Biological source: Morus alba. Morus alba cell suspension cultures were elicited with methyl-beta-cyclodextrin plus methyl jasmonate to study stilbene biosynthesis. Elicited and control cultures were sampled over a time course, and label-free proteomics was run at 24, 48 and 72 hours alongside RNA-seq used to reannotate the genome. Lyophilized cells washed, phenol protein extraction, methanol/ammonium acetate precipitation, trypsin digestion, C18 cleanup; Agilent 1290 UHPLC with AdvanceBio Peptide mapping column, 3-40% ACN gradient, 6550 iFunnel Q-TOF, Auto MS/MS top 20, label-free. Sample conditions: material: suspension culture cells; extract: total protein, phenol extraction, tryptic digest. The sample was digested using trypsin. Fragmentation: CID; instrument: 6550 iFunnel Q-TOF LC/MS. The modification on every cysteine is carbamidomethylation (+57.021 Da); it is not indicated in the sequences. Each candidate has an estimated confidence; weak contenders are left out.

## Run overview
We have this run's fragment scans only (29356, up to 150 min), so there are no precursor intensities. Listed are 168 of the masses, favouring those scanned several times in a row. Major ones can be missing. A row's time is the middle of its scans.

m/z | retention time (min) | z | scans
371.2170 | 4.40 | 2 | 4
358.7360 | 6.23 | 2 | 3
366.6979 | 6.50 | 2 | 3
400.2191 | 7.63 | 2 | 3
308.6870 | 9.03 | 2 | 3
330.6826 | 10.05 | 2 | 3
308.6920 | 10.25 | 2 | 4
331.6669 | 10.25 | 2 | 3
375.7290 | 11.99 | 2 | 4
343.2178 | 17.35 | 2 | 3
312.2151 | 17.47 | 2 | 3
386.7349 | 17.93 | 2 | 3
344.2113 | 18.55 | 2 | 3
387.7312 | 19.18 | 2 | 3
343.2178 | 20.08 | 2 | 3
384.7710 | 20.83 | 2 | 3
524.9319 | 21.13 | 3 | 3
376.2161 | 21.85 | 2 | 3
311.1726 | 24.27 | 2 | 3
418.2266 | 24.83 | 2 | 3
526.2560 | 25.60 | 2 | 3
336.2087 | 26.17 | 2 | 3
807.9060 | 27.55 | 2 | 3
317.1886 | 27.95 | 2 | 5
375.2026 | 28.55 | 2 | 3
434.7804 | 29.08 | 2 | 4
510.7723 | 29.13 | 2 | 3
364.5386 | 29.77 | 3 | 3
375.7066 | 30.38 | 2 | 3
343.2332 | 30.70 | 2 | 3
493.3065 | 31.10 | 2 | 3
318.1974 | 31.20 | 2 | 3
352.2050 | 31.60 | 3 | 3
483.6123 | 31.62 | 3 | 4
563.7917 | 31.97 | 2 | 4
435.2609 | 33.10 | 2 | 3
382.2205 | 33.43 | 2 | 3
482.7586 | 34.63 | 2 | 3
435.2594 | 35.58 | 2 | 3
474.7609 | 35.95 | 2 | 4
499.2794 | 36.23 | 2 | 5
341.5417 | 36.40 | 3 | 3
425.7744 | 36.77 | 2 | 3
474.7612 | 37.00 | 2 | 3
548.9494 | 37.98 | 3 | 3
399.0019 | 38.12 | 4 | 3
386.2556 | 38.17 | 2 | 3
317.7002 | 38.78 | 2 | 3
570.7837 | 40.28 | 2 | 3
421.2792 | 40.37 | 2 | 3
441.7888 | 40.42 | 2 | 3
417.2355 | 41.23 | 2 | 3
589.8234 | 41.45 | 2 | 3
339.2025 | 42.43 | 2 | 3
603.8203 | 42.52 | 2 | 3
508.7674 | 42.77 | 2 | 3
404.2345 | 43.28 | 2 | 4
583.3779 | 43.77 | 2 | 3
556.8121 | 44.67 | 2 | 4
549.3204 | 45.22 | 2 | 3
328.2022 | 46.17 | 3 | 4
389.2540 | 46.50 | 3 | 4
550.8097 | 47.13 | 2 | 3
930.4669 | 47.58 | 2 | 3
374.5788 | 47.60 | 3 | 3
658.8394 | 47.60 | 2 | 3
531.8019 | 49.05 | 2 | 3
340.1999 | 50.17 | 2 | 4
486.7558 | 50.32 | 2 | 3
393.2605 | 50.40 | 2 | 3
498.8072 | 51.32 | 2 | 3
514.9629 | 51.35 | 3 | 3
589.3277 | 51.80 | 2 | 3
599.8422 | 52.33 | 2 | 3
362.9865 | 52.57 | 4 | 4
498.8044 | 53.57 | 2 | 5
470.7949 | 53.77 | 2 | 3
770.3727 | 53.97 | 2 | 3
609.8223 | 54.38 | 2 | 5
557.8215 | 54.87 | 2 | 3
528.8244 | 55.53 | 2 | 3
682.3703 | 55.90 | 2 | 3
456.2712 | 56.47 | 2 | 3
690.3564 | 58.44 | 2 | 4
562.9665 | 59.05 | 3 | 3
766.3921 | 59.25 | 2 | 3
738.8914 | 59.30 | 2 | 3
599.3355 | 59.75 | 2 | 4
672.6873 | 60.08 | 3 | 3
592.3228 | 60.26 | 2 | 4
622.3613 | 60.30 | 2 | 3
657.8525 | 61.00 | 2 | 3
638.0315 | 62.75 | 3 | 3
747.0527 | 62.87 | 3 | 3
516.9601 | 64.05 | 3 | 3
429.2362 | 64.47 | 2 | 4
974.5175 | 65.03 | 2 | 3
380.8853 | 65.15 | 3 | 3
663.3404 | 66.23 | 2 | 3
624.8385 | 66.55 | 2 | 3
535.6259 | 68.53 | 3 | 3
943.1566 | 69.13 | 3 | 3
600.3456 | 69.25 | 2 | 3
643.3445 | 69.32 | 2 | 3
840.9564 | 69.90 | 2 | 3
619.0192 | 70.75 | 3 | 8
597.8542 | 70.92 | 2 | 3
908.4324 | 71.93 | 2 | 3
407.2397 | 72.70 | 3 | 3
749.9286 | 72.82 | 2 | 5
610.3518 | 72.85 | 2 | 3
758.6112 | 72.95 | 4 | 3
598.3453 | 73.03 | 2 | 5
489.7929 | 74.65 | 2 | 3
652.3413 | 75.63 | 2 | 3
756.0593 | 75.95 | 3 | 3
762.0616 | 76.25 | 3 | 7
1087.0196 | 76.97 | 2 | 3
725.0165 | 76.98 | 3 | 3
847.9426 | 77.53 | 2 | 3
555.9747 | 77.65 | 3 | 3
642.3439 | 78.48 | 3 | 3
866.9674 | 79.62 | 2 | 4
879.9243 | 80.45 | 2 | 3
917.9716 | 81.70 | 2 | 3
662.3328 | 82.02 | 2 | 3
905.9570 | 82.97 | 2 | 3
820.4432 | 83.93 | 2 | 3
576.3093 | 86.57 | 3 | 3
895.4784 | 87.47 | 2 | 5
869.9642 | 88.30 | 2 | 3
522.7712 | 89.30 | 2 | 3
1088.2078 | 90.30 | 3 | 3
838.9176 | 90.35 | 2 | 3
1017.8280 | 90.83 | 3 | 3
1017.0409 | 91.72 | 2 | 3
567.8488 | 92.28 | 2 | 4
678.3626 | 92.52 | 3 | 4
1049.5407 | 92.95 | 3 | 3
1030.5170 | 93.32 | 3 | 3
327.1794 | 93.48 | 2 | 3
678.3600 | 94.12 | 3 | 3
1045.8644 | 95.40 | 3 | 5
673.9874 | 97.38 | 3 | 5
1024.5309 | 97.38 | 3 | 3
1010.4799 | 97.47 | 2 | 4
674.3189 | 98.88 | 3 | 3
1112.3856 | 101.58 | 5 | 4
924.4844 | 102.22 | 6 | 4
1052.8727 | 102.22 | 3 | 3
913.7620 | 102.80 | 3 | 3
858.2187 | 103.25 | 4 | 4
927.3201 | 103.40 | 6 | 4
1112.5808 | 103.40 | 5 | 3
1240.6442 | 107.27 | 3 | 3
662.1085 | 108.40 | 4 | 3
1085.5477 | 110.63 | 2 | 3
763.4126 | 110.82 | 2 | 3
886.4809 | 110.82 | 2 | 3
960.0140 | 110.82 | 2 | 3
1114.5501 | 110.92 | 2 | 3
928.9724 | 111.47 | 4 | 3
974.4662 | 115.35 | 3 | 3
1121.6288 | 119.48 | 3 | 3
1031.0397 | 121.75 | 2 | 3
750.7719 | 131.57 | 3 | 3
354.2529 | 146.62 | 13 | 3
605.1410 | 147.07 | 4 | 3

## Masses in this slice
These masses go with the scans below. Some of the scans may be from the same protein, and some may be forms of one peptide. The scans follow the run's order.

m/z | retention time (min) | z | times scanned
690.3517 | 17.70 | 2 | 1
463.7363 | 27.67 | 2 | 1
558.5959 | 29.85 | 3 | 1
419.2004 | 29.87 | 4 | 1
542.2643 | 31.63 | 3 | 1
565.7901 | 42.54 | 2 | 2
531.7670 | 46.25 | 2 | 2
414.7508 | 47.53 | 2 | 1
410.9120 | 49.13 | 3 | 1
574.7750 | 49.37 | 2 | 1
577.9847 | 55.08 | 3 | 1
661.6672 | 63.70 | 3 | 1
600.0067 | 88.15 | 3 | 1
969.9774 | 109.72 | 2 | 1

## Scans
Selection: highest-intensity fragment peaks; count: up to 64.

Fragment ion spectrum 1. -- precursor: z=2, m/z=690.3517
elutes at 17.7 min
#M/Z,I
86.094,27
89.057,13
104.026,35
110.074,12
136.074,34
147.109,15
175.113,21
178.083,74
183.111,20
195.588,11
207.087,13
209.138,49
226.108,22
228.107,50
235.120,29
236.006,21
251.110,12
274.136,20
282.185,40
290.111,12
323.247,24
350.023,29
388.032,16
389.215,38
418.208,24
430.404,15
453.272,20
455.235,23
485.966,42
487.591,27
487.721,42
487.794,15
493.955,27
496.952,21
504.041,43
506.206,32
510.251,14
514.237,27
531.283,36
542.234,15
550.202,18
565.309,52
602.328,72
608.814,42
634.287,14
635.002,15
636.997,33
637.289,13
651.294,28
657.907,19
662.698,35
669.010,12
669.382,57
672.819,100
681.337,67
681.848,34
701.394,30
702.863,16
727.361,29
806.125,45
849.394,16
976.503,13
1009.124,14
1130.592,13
Suggested sequence: YSGPHHVALNER
Match confidence: fairly confident, 90%
Protein: inorganic diphosphatase (L484_026756, W9SD68, Morus notabilis)
Labelled peaks: 86.094 = immonium L/I | 110.074 = immonium H | 136.074 = immonium Y | 290.111 = b3-H2O | 418.208 = y3 | 514.237 = a5 | 531.283 = y4 | 542.234 = b5 | 602.328 = y5 | 608.814 = y11(2+) | 681.337 = prec-H2O(2+) | 701.394 = y6 | 849.394 = b8

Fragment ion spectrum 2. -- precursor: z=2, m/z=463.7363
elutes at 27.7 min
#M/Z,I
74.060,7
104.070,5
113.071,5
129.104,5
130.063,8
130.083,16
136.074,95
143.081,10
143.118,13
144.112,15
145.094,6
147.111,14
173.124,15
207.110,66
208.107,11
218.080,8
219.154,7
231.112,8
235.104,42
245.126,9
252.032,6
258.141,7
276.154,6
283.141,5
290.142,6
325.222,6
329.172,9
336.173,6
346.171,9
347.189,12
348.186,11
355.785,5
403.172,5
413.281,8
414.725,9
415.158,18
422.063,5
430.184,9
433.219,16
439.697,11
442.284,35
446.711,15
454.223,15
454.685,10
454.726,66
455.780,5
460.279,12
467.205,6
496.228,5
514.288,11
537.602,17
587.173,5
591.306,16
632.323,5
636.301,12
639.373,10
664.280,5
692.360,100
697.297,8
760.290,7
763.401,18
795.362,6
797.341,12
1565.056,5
Suggested sequence: YATMLAEK
Match confidence: confident, 99%
Protein: phosphoenolpyruvate carboxykinase (ATP) (L484_025529, W9RZL3, Morus notabilis)
Labelled peaks: 74.060 = immonium T | 130.083 = y1-NH3 | 136.074 = immonium Y | 147.111 = y1 | 207.110 = a2 | 235.104 = b2 | 258.141 = y2-H2O | 276.154 = y2 | 347.189 = y3 | 454.726 = prec-H2O(2+) | 460.279 = y4 | 467.205 = b4 | 591.306 = y5 | 692.360 = y6 | 763.401 = y7

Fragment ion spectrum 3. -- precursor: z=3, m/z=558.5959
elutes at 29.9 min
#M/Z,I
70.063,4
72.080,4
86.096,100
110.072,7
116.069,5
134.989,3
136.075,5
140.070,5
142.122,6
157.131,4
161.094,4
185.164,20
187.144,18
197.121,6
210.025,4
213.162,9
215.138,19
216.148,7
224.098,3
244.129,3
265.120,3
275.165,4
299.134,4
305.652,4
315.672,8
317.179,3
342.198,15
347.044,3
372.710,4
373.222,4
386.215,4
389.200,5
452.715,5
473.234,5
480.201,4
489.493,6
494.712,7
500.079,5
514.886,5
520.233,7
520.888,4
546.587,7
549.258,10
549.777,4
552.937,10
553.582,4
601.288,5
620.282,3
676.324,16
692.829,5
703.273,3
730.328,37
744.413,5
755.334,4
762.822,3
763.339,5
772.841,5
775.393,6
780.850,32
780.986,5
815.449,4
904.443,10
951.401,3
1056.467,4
Suggested sequence: ITSCRPSDFHYYK
Match confidence: fairly confident, 90%
Protein: Epidermis-specific secreted glycoprotein EP1 (L484_018658, W9S9U6, Morus notabilis)
Labelled peaks: 70.063 = immonium P | 86.096 = immonium L/I | 110.072 = immonium H | 136.075 = immonium Y | 187.144 = a2 | 215.138 = b2 | 305.652 = y4(2+) | 473.234 = y3 | 520.233 = y8-NH3(2+) | 601.288 = b5-NH3 | 730.328 = y11(2+) | 755.334 = b12-H2O(2+) | 780.850 = y12(2+) | 1056.467 = y8

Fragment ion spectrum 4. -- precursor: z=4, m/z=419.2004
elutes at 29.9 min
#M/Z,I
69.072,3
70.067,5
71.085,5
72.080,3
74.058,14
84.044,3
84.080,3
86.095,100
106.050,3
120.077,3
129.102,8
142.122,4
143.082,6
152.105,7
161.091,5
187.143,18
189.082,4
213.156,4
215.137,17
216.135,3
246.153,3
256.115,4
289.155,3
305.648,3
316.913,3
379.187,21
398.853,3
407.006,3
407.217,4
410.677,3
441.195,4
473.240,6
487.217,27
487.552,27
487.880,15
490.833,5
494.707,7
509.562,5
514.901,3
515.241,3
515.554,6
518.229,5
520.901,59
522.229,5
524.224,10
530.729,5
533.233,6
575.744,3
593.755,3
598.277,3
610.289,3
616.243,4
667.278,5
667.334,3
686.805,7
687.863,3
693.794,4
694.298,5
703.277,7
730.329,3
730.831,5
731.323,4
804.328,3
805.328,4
Same neutral mass as scan 3, in a different charge state and at about the same time. Recurring here: scan 3's b2, y3, y4(2+) and y11(2+).
Suggested sequence: ITSCRPSDFHYYK
Match confidence: fairly confident, 95%
Protein: Epidermis-specific secreted glycoprotein EP1 (L484_018658, W9S9U6, Morus notabilis)
Labelled peaks: 70.067 = immonium P | 84.080 = immonium K-NH3 | 86.095 = immonium L/I | 129.102 = y1-H2O | 187.143 = a2 | 215.137 = b2 | 305.648 = y4(2+) | 379.187 = y5(2+) | 473.240 = y3 | 487.217 = y11(3+) | 487.552 = y11(3+)+i | 520.901 = y12(3+) | 524.224 = b9-NH3(2+) | 598.277 = y9-NH3(2+) | 610.289 = y4 | 686.805 = y10(2+) | 730.329 = y11(2+) | 730.831 = y11(2+)+i

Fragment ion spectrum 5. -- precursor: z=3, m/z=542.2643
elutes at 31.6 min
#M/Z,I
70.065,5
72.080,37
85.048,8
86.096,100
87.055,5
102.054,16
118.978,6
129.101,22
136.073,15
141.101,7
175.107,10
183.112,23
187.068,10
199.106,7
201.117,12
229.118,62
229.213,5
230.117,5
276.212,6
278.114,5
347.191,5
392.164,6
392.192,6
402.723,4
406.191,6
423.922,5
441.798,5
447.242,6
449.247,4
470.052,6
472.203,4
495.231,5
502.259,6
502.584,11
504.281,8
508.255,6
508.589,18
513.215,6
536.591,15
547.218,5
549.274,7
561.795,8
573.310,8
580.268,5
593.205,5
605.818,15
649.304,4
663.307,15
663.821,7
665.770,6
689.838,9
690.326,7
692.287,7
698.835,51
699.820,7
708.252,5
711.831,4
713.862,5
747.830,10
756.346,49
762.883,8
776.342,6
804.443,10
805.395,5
Suggested sequence: LDADNYETDAELKK
Match confidence: fairly confident, 90%
Protein: Acireductone dioxygenase (L484_013321, W9SLZ2, Morus notabilis)
Labelled peaks: 86.096 = immonium L/I | 87.055 = immonium N | 102.054 = immonium E | 129.101 = y1-H2O | 136.073 = immonium Y | 229.118 = b2 | 278.114 = internal NY | 402.723 = y7(2+) | 536.591 = prec-NH3(3+) | 663.307 = y11(2+) | 690.326 = y12-NH3(2+) | 692.287 = b6 | 698.835 = y12(2+) | 747.830 = y13-NH3(2+) | 756.346 = y13(2+) | 804.443 = y7

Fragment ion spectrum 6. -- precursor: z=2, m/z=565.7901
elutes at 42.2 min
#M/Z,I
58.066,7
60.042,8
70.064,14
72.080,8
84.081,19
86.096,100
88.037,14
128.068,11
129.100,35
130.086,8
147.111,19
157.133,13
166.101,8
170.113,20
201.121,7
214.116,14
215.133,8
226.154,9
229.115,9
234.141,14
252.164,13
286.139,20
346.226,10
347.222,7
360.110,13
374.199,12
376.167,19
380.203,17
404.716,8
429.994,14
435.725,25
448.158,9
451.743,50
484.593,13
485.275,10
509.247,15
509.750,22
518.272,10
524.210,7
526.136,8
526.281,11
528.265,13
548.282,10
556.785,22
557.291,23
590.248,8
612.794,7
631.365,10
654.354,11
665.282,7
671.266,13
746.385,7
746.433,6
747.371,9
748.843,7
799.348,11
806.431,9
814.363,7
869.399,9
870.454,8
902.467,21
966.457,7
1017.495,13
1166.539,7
Suggested sequence: IDGVDHFLSK
Match confidence: fairly confident, 90%
Protein: Epidermis-specific secreted glycoprotein EP1 (L484_018658, W9S9U6, Morus notabilis)
Labelled peaks: 72.080 = immonium V | 84.081 = immonium K-NH3 | 86.096 = immonium L/I | 130.086 = y1-NH3 | 147.111 = y1 | 201.121 = a2 | 229.115 = b2 | 234.141 = y2 | 286.139 = b3 | 347.222 = y3 | 451.743 = y8(2+) | 509.247 = y9(2+) | 556.785 = prec-H2O(2+) | 557.291 = prec-NH3(2+) | 631.365 = y5 | 746.385 = y6 | 902.467 = y8 | 966.457 = b9-H2O | 1017.495 = y9

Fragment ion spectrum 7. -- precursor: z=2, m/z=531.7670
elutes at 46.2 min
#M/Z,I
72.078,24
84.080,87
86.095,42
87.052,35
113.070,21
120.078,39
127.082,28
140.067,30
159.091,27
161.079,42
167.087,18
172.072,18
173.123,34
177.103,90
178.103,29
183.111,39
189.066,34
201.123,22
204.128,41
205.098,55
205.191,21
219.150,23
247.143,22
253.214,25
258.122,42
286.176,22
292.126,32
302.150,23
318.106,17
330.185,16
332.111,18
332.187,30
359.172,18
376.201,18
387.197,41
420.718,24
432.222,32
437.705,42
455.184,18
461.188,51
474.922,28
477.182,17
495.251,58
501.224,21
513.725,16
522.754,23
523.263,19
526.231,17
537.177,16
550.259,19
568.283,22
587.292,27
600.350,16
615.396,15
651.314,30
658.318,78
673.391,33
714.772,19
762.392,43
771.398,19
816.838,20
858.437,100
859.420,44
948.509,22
Suggested sequence: GFSLYYQGK
Match confidence: confident, 99%
Protein: Epidermis-specific secreted glycoprotein EP1 (L484_018658, W9S9U6, Morus notabilis)
Labelled peaks: 84.080 = immonium K-NH3 | 86.095 = immonium L/I | 120.078 = immonium F | 177.103 = a2 | 205.098 = b2 | 292.126 = b3 | 332.187 = y3 | 387.197 = b4-H2O | 420.718 = y7-H2O(2+) | 495.251 = y4 | 522.754 = prec-H2O(2+) | 523.263 = prec-NH3(2+) | 550.259 = b5-H2O | 568.283 = b5 | 658.318 = y5 | 771.398 = y6 | 858.437 = y7

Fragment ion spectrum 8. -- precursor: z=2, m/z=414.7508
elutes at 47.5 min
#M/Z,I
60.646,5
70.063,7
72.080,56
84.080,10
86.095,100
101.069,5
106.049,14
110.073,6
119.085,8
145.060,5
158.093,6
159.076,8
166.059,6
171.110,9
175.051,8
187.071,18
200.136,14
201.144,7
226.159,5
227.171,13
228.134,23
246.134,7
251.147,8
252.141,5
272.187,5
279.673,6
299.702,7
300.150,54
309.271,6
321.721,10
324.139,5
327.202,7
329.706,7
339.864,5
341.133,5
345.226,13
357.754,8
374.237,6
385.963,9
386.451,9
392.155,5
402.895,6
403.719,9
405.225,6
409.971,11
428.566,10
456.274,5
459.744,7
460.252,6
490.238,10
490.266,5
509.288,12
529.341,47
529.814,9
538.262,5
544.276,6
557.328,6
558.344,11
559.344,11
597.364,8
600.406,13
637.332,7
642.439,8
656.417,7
Suggested sequence: DAILALGR
Match confidence: leaning, 80%
Protein: 2-hydroxyacyl-CoA lyase (L484_027106, W9S901, Morus notabilis), if the peptide is right
Labelled peaks: 86.095 = immonium L/I | 158.093 = y1-NH3 | 159.076 = a2 | 187.071 = b2 | 300.150 = b3 | 321.721 = y6(2+) | 345.226 = y3 | 529.341 = y5 | 597.364 = b6 | 642.439 = y6

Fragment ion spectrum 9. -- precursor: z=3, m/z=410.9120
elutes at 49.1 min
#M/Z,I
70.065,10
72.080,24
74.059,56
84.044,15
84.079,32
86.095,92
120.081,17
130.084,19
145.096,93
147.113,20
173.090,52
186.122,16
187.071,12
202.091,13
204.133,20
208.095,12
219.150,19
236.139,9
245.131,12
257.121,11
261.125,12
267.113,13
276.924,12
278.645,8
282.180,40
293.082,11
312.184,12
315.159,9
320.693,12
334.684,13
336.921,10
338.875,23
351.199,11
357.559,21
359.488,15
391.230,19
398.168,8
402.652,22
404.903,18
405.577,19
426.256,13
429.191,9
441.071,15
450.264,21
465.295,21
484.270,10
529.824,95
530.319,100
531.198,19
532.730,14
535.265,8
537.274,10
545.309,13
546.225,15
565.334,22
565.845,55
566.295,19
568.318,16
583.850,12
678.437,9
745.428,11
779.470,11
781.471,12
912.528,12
Suggested sequence: TAERPLIVFGK
Match confidence: confident, 99%
Protein: 2-hydroxyacyl-CoA lyase (L484_027106, W9S901, Morus notabilis)
Labelled peaks: 70.065 = immonium P | 72.080 = immonium V | 74.059 = y1(2+) | 84.044 = immonium E-H2O | 84.079 = immonium K-NH3 | 86.095 = immonium L/I | 120.081 = immonium F | 130.084 = y1-NH3 | 145.096 = a2 | 147.113 = y1 | 173.090 = b2 | 186.122 = y2-H2O | 204.133 = y2 | 282.180 = y5(2+) | 334.684 = b6(2+) | 351.199 = y3 | 391.230 = b7(2+) | 404.903 = prec-H2O(3+) | 450.264 = y4 | 465.295 = y8(2+) | 529.824 = y9(2+) | 537.274 = b5-H2O | 565.334 = y10(2+) | 781.471 = b7

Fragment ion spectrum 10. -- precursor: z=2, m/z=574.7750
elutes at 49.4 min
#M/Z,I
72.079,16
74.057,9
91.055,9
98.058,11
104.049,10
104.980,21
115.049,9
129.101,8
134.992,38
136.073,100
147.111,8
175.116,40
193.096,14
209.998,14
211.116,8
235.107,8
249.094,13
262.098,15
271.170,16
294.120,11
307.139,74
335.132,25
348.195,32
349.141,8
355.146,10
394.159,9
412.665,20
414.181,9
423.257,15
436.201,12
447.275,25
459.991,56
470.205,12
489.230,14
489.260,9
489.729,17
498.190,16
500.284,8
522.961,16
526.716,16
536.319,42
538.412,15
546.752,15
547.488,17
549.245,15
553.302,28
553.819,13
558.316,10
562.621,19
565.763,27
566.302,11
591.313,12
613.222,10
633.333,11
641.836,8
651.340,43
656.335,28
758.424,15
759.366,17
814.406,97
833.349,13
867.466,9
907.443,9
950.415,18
Suggested sequence: GGGYYDTFIR
Match confidence: confident, 99%
Protein: 5-formyltetrahydrofolate cyclo-ligase (L484_008940, W9QDX8, Morus notabilis)
Labelled peaks: 115.049 = b2 | 136.073 = immonium Y | 175.116 = y1 | 271.170 = y2-NH3 | 307.139 = a4 | 335.132 = b4 | 489.230 = y7(2+) | 489.729 = y7(2+)+i | 498.190 = b5 | 536.319 = y4 | 565.763 = prec-H2O(2+) | 613.222 = b6 | 633.333 = y5-H2O | 651.340 = y5 | 814.406 = y6

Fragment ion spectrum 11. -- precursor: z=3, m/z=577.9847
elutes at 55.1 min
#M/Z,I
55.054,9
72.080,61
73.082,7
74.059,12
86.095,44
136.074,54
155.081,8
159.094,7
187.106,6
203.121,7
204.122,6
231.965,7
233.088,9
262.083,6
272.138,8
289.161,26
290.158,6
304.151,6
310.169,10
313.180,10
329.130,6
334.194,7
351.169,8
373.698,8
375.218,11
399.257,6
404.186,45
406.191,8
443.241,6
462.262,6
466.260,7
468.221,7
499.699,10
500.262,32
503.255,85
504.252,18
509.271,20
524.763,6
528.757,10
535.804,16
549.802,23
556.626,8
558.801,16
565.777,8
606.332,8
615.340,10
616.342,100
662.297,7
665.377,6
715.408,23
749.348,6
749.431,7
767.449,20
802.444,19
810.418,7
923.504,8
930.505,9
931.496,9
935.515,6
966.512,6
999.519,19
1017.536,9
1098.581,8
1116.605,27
Suggested sequence: ILRPDATYSVLVDNR
Match confidence: confident, 99%
Protein: Calreticulin (L484_016150, W9QBQ1, Morus notabilis)
Labelled peaks: 72.080 = immonium V | 73.082 = immonium V+i | 74.059 = immonium T | 86.095 = immonium L/I | 136.074 = immonium Y | 187.106 = internal SV | 272.138 = y2-NH3 | 289.161 = y2 | 375.218 = b7-H2O(2+) | 399.257 = internal SVLV | 404.186 = y3 | 500.262 = b9-H2O(2+) | 503.255 = y4 | 509.271 = b9(2+) | 549.802 = b10-H2O(2+) | 558.801 = b10(2+) | 606.332 = b11-H2O(2+) | 615.340 = b11(2+) | 616.342 = y5 | 715.408 = y6 | 749.431 = b7-H2O | 767.449 = b7 | 802.444 = y7 | 930.505 = b8 | 999.519 = b9-H2O | 1017.536 = b9 | 1098.581 = b10-H2O | 1116.605 = b10

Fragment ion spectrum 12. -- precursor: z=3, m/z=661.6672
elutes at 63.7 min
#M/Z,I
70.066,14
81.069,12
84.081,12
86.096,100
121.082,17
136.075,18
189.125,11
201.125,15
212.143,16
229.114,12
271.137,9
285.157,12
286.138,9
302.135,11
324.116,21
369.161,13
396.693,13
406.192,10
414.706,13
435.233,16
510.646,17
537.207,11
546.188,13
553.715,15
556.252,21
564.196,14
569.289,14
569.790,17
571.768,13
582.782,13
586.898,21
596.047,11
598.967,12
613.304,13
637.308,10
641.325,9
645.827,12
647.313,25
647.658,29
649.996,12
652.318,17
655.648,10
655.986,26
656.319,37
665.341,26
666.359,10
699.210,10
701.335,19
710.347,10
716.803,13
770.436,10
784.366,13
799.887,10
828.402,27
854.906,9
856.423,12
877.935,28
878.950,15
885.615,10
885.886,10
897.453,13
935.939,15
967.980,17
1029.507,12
Suggested sequence: IDGVDHFLSK(carb)YTSGSSVK
Match confidence: tentative, 40%
Protein: Epidermis-specific secreted glycoprotein EP1 (L484_018658, W9S9U6, Morus notabilis), if the peptide is right
Labelled peaks: 84.081 = immonium K-NH3 | 86.096 = immonium L/I | 136.075 = immonium Y | 201.125 = a2 | 229.114 = b2 | 286.138 = b3 | 406.192 = y8-NH3(2+) | 414.706 = y8(2+) | 569.289 = b10-H2O(2+) | 569.790 = b10-H2O(2+)+i | 655.648 = prec-H2O(3+) | 655.986 = prec-NH3(3+) | 656.319 = prec-NH3(3+)+i | 665.341 = y7 | 701.335 = b12-H2O(2+) | 710.347 = b12(2+) | 784.366 = b7 | 799.887 = y14(2+) | 828.402 = y8 | 877.935 = y16(2+) | 897.453 = b8

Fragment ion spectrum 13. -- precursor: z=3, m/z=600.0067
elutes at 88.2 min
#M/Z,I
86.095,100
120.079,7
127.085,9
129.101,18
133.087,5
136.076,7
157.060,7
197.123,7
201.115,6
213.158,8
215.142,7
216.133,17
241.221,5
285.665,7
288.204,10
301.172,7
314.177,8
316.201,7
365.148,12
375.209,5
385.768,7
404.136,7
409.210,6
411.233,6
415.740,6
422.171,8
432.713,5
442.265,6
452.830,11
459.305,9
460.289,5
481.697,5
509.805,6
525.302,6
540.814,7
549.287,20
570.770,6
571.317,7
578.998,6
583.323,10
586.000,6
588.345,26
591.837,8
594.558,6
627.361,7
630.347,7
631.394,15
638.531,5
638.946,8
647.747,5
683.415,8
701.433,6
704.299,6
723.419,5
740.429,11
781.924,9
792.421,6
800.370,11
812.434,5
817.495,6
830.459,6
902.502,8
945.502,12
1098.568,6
Suggested sequence: SKPGVSALIDELEK(carb)LR
Match confidence: fairly confident, 90%
Protein: Glycine-rich protein (L484_021067, W9R1K2, Morus notabilis)
Labelled peaks: 86.095 = immonium L/I | 216.133 = b2 | 288.204 = y2 | 314.177 = b7(2+) | 415.740 = y6(2+) | 459.305 = y3 | 525.302 = internal PGVSAL | 549.287 = b11(2+) | 571.317 = y4-NH3 | 588.345 = y4 | 683.415 = y5-H2O | 701.433 = y5 | 740.429 = b8 | 830.459 = y6 | 945.502 = y7

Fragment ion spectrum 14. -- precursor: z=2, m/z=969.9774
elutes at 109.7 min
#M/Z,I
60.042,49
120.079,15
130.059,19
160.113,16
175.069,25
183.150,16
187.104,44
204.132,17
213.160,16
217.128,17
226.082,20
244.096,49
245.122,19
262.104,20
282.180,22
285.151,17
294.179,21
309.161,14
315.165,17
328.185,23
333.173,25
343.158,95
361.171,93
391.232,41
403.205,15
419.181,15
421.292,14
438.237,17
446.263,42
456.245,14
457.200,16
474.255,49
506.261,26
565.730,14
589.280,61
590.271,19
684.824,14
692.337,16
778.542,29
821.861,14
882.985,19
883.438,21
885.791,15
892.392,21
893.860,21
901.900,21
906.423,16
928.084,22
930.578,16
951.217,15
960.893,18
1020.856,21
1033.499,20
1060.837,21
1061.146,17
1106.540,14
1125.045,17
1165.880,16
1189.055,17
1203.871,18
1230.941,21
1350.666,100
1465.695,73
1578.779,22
Suggested sequence: SSSVLDPFSLDVWDPFK
Match confidence: leaning, 75%
Labelled peaks: 120.079 = immonium F | 175.069 = b2 | 213.160 = internal VL | 244.096 = b3-H2O | 262.104 = b3 | 294.179 = y2 | 328.185 = internal VLD | 333.173 = a4 | 343.158 = b4-H2O | 361.171 = b4 | 391.232 = y3 | 456.245 = b5-H2O | 474.255 = b5 | 506.261 = y4 | 589.280 = b6 | 692.337 = y5 | 906.423 = y7 | 1106.540 = y9 | 1350.666 = y11 | 1465.695 = y12 | 1578.779 = y13

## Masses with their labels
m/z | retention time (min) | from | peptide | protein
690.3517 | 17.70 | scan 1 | YSGPHHVALNER | inorganic diphosphatase (W9SD68)
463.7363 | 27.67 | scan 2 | YATMLAEK | phosphoenolpyruvate carboxykinase (ATP) (W9RZL3)
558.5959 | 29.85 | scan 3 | ITSCRPSDFHYYK | Epidermis-specific secreted glycoprotein EP1 (W9S9U6)
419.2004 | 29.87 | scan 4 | ITSCRPSDFHYYK | Epidermis-specific secreted glycoprotein EP1 (W9S9U6)
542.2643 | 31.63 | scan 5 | LDADNYETDAELKK | Acireductone dioxygenase (W9SLZ2)
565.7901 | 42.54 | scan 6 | IDGVDHFLSK | Epidermis-specific secreted glycoprotein EP1 (W9S9U6)
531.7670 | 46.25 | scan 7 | GFSLYYQGK | Epidermis-specific secreted glycoprotein EP1 (W9S9U6)
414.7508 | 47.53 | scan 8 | DAILALGR (uncertain) | 2-hydroxyacyl-CoA lyase (W9S901), if the peptide is right
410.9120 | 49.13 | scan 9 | TAERPLIVFGK | 2-hydroxyacyl-CoA lyase (W9S901)
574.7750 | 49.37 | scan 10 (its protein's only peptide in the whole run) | GGGYYDTFIR | 5-formyltetrahydrofolate cyclo-ligase (W9QDX8) (rests on one peptide)
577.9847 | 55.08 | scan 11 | ILRPDATYSVLVDNR | Calreticulin (W9QBQ1)
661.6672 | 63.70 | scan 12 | IDGVDHFLSK(carb)YTSGSSVK (only a guess) | Epidermis-specific secreted glycoprotein EP1 (W9S9U6), if the peptide is right
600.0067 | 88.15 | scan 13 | SKPGVSALIDELEK(carb)LR | Glycine-rich protein (W9R1K2)
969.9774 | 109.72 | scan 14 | SSSVLDPFSLDVWDPFK (uncertain) | -

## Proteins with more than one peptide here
- Scans 3, 4, 6 and 7: 3 peptides of Epidermis-specific secreted glycoprotein EP1 (L484_018658, W9S9U6, Morus notabilis). These scans cover residues 200-208 and 350-372 of its 431 residues. Scan 12 may belong here too.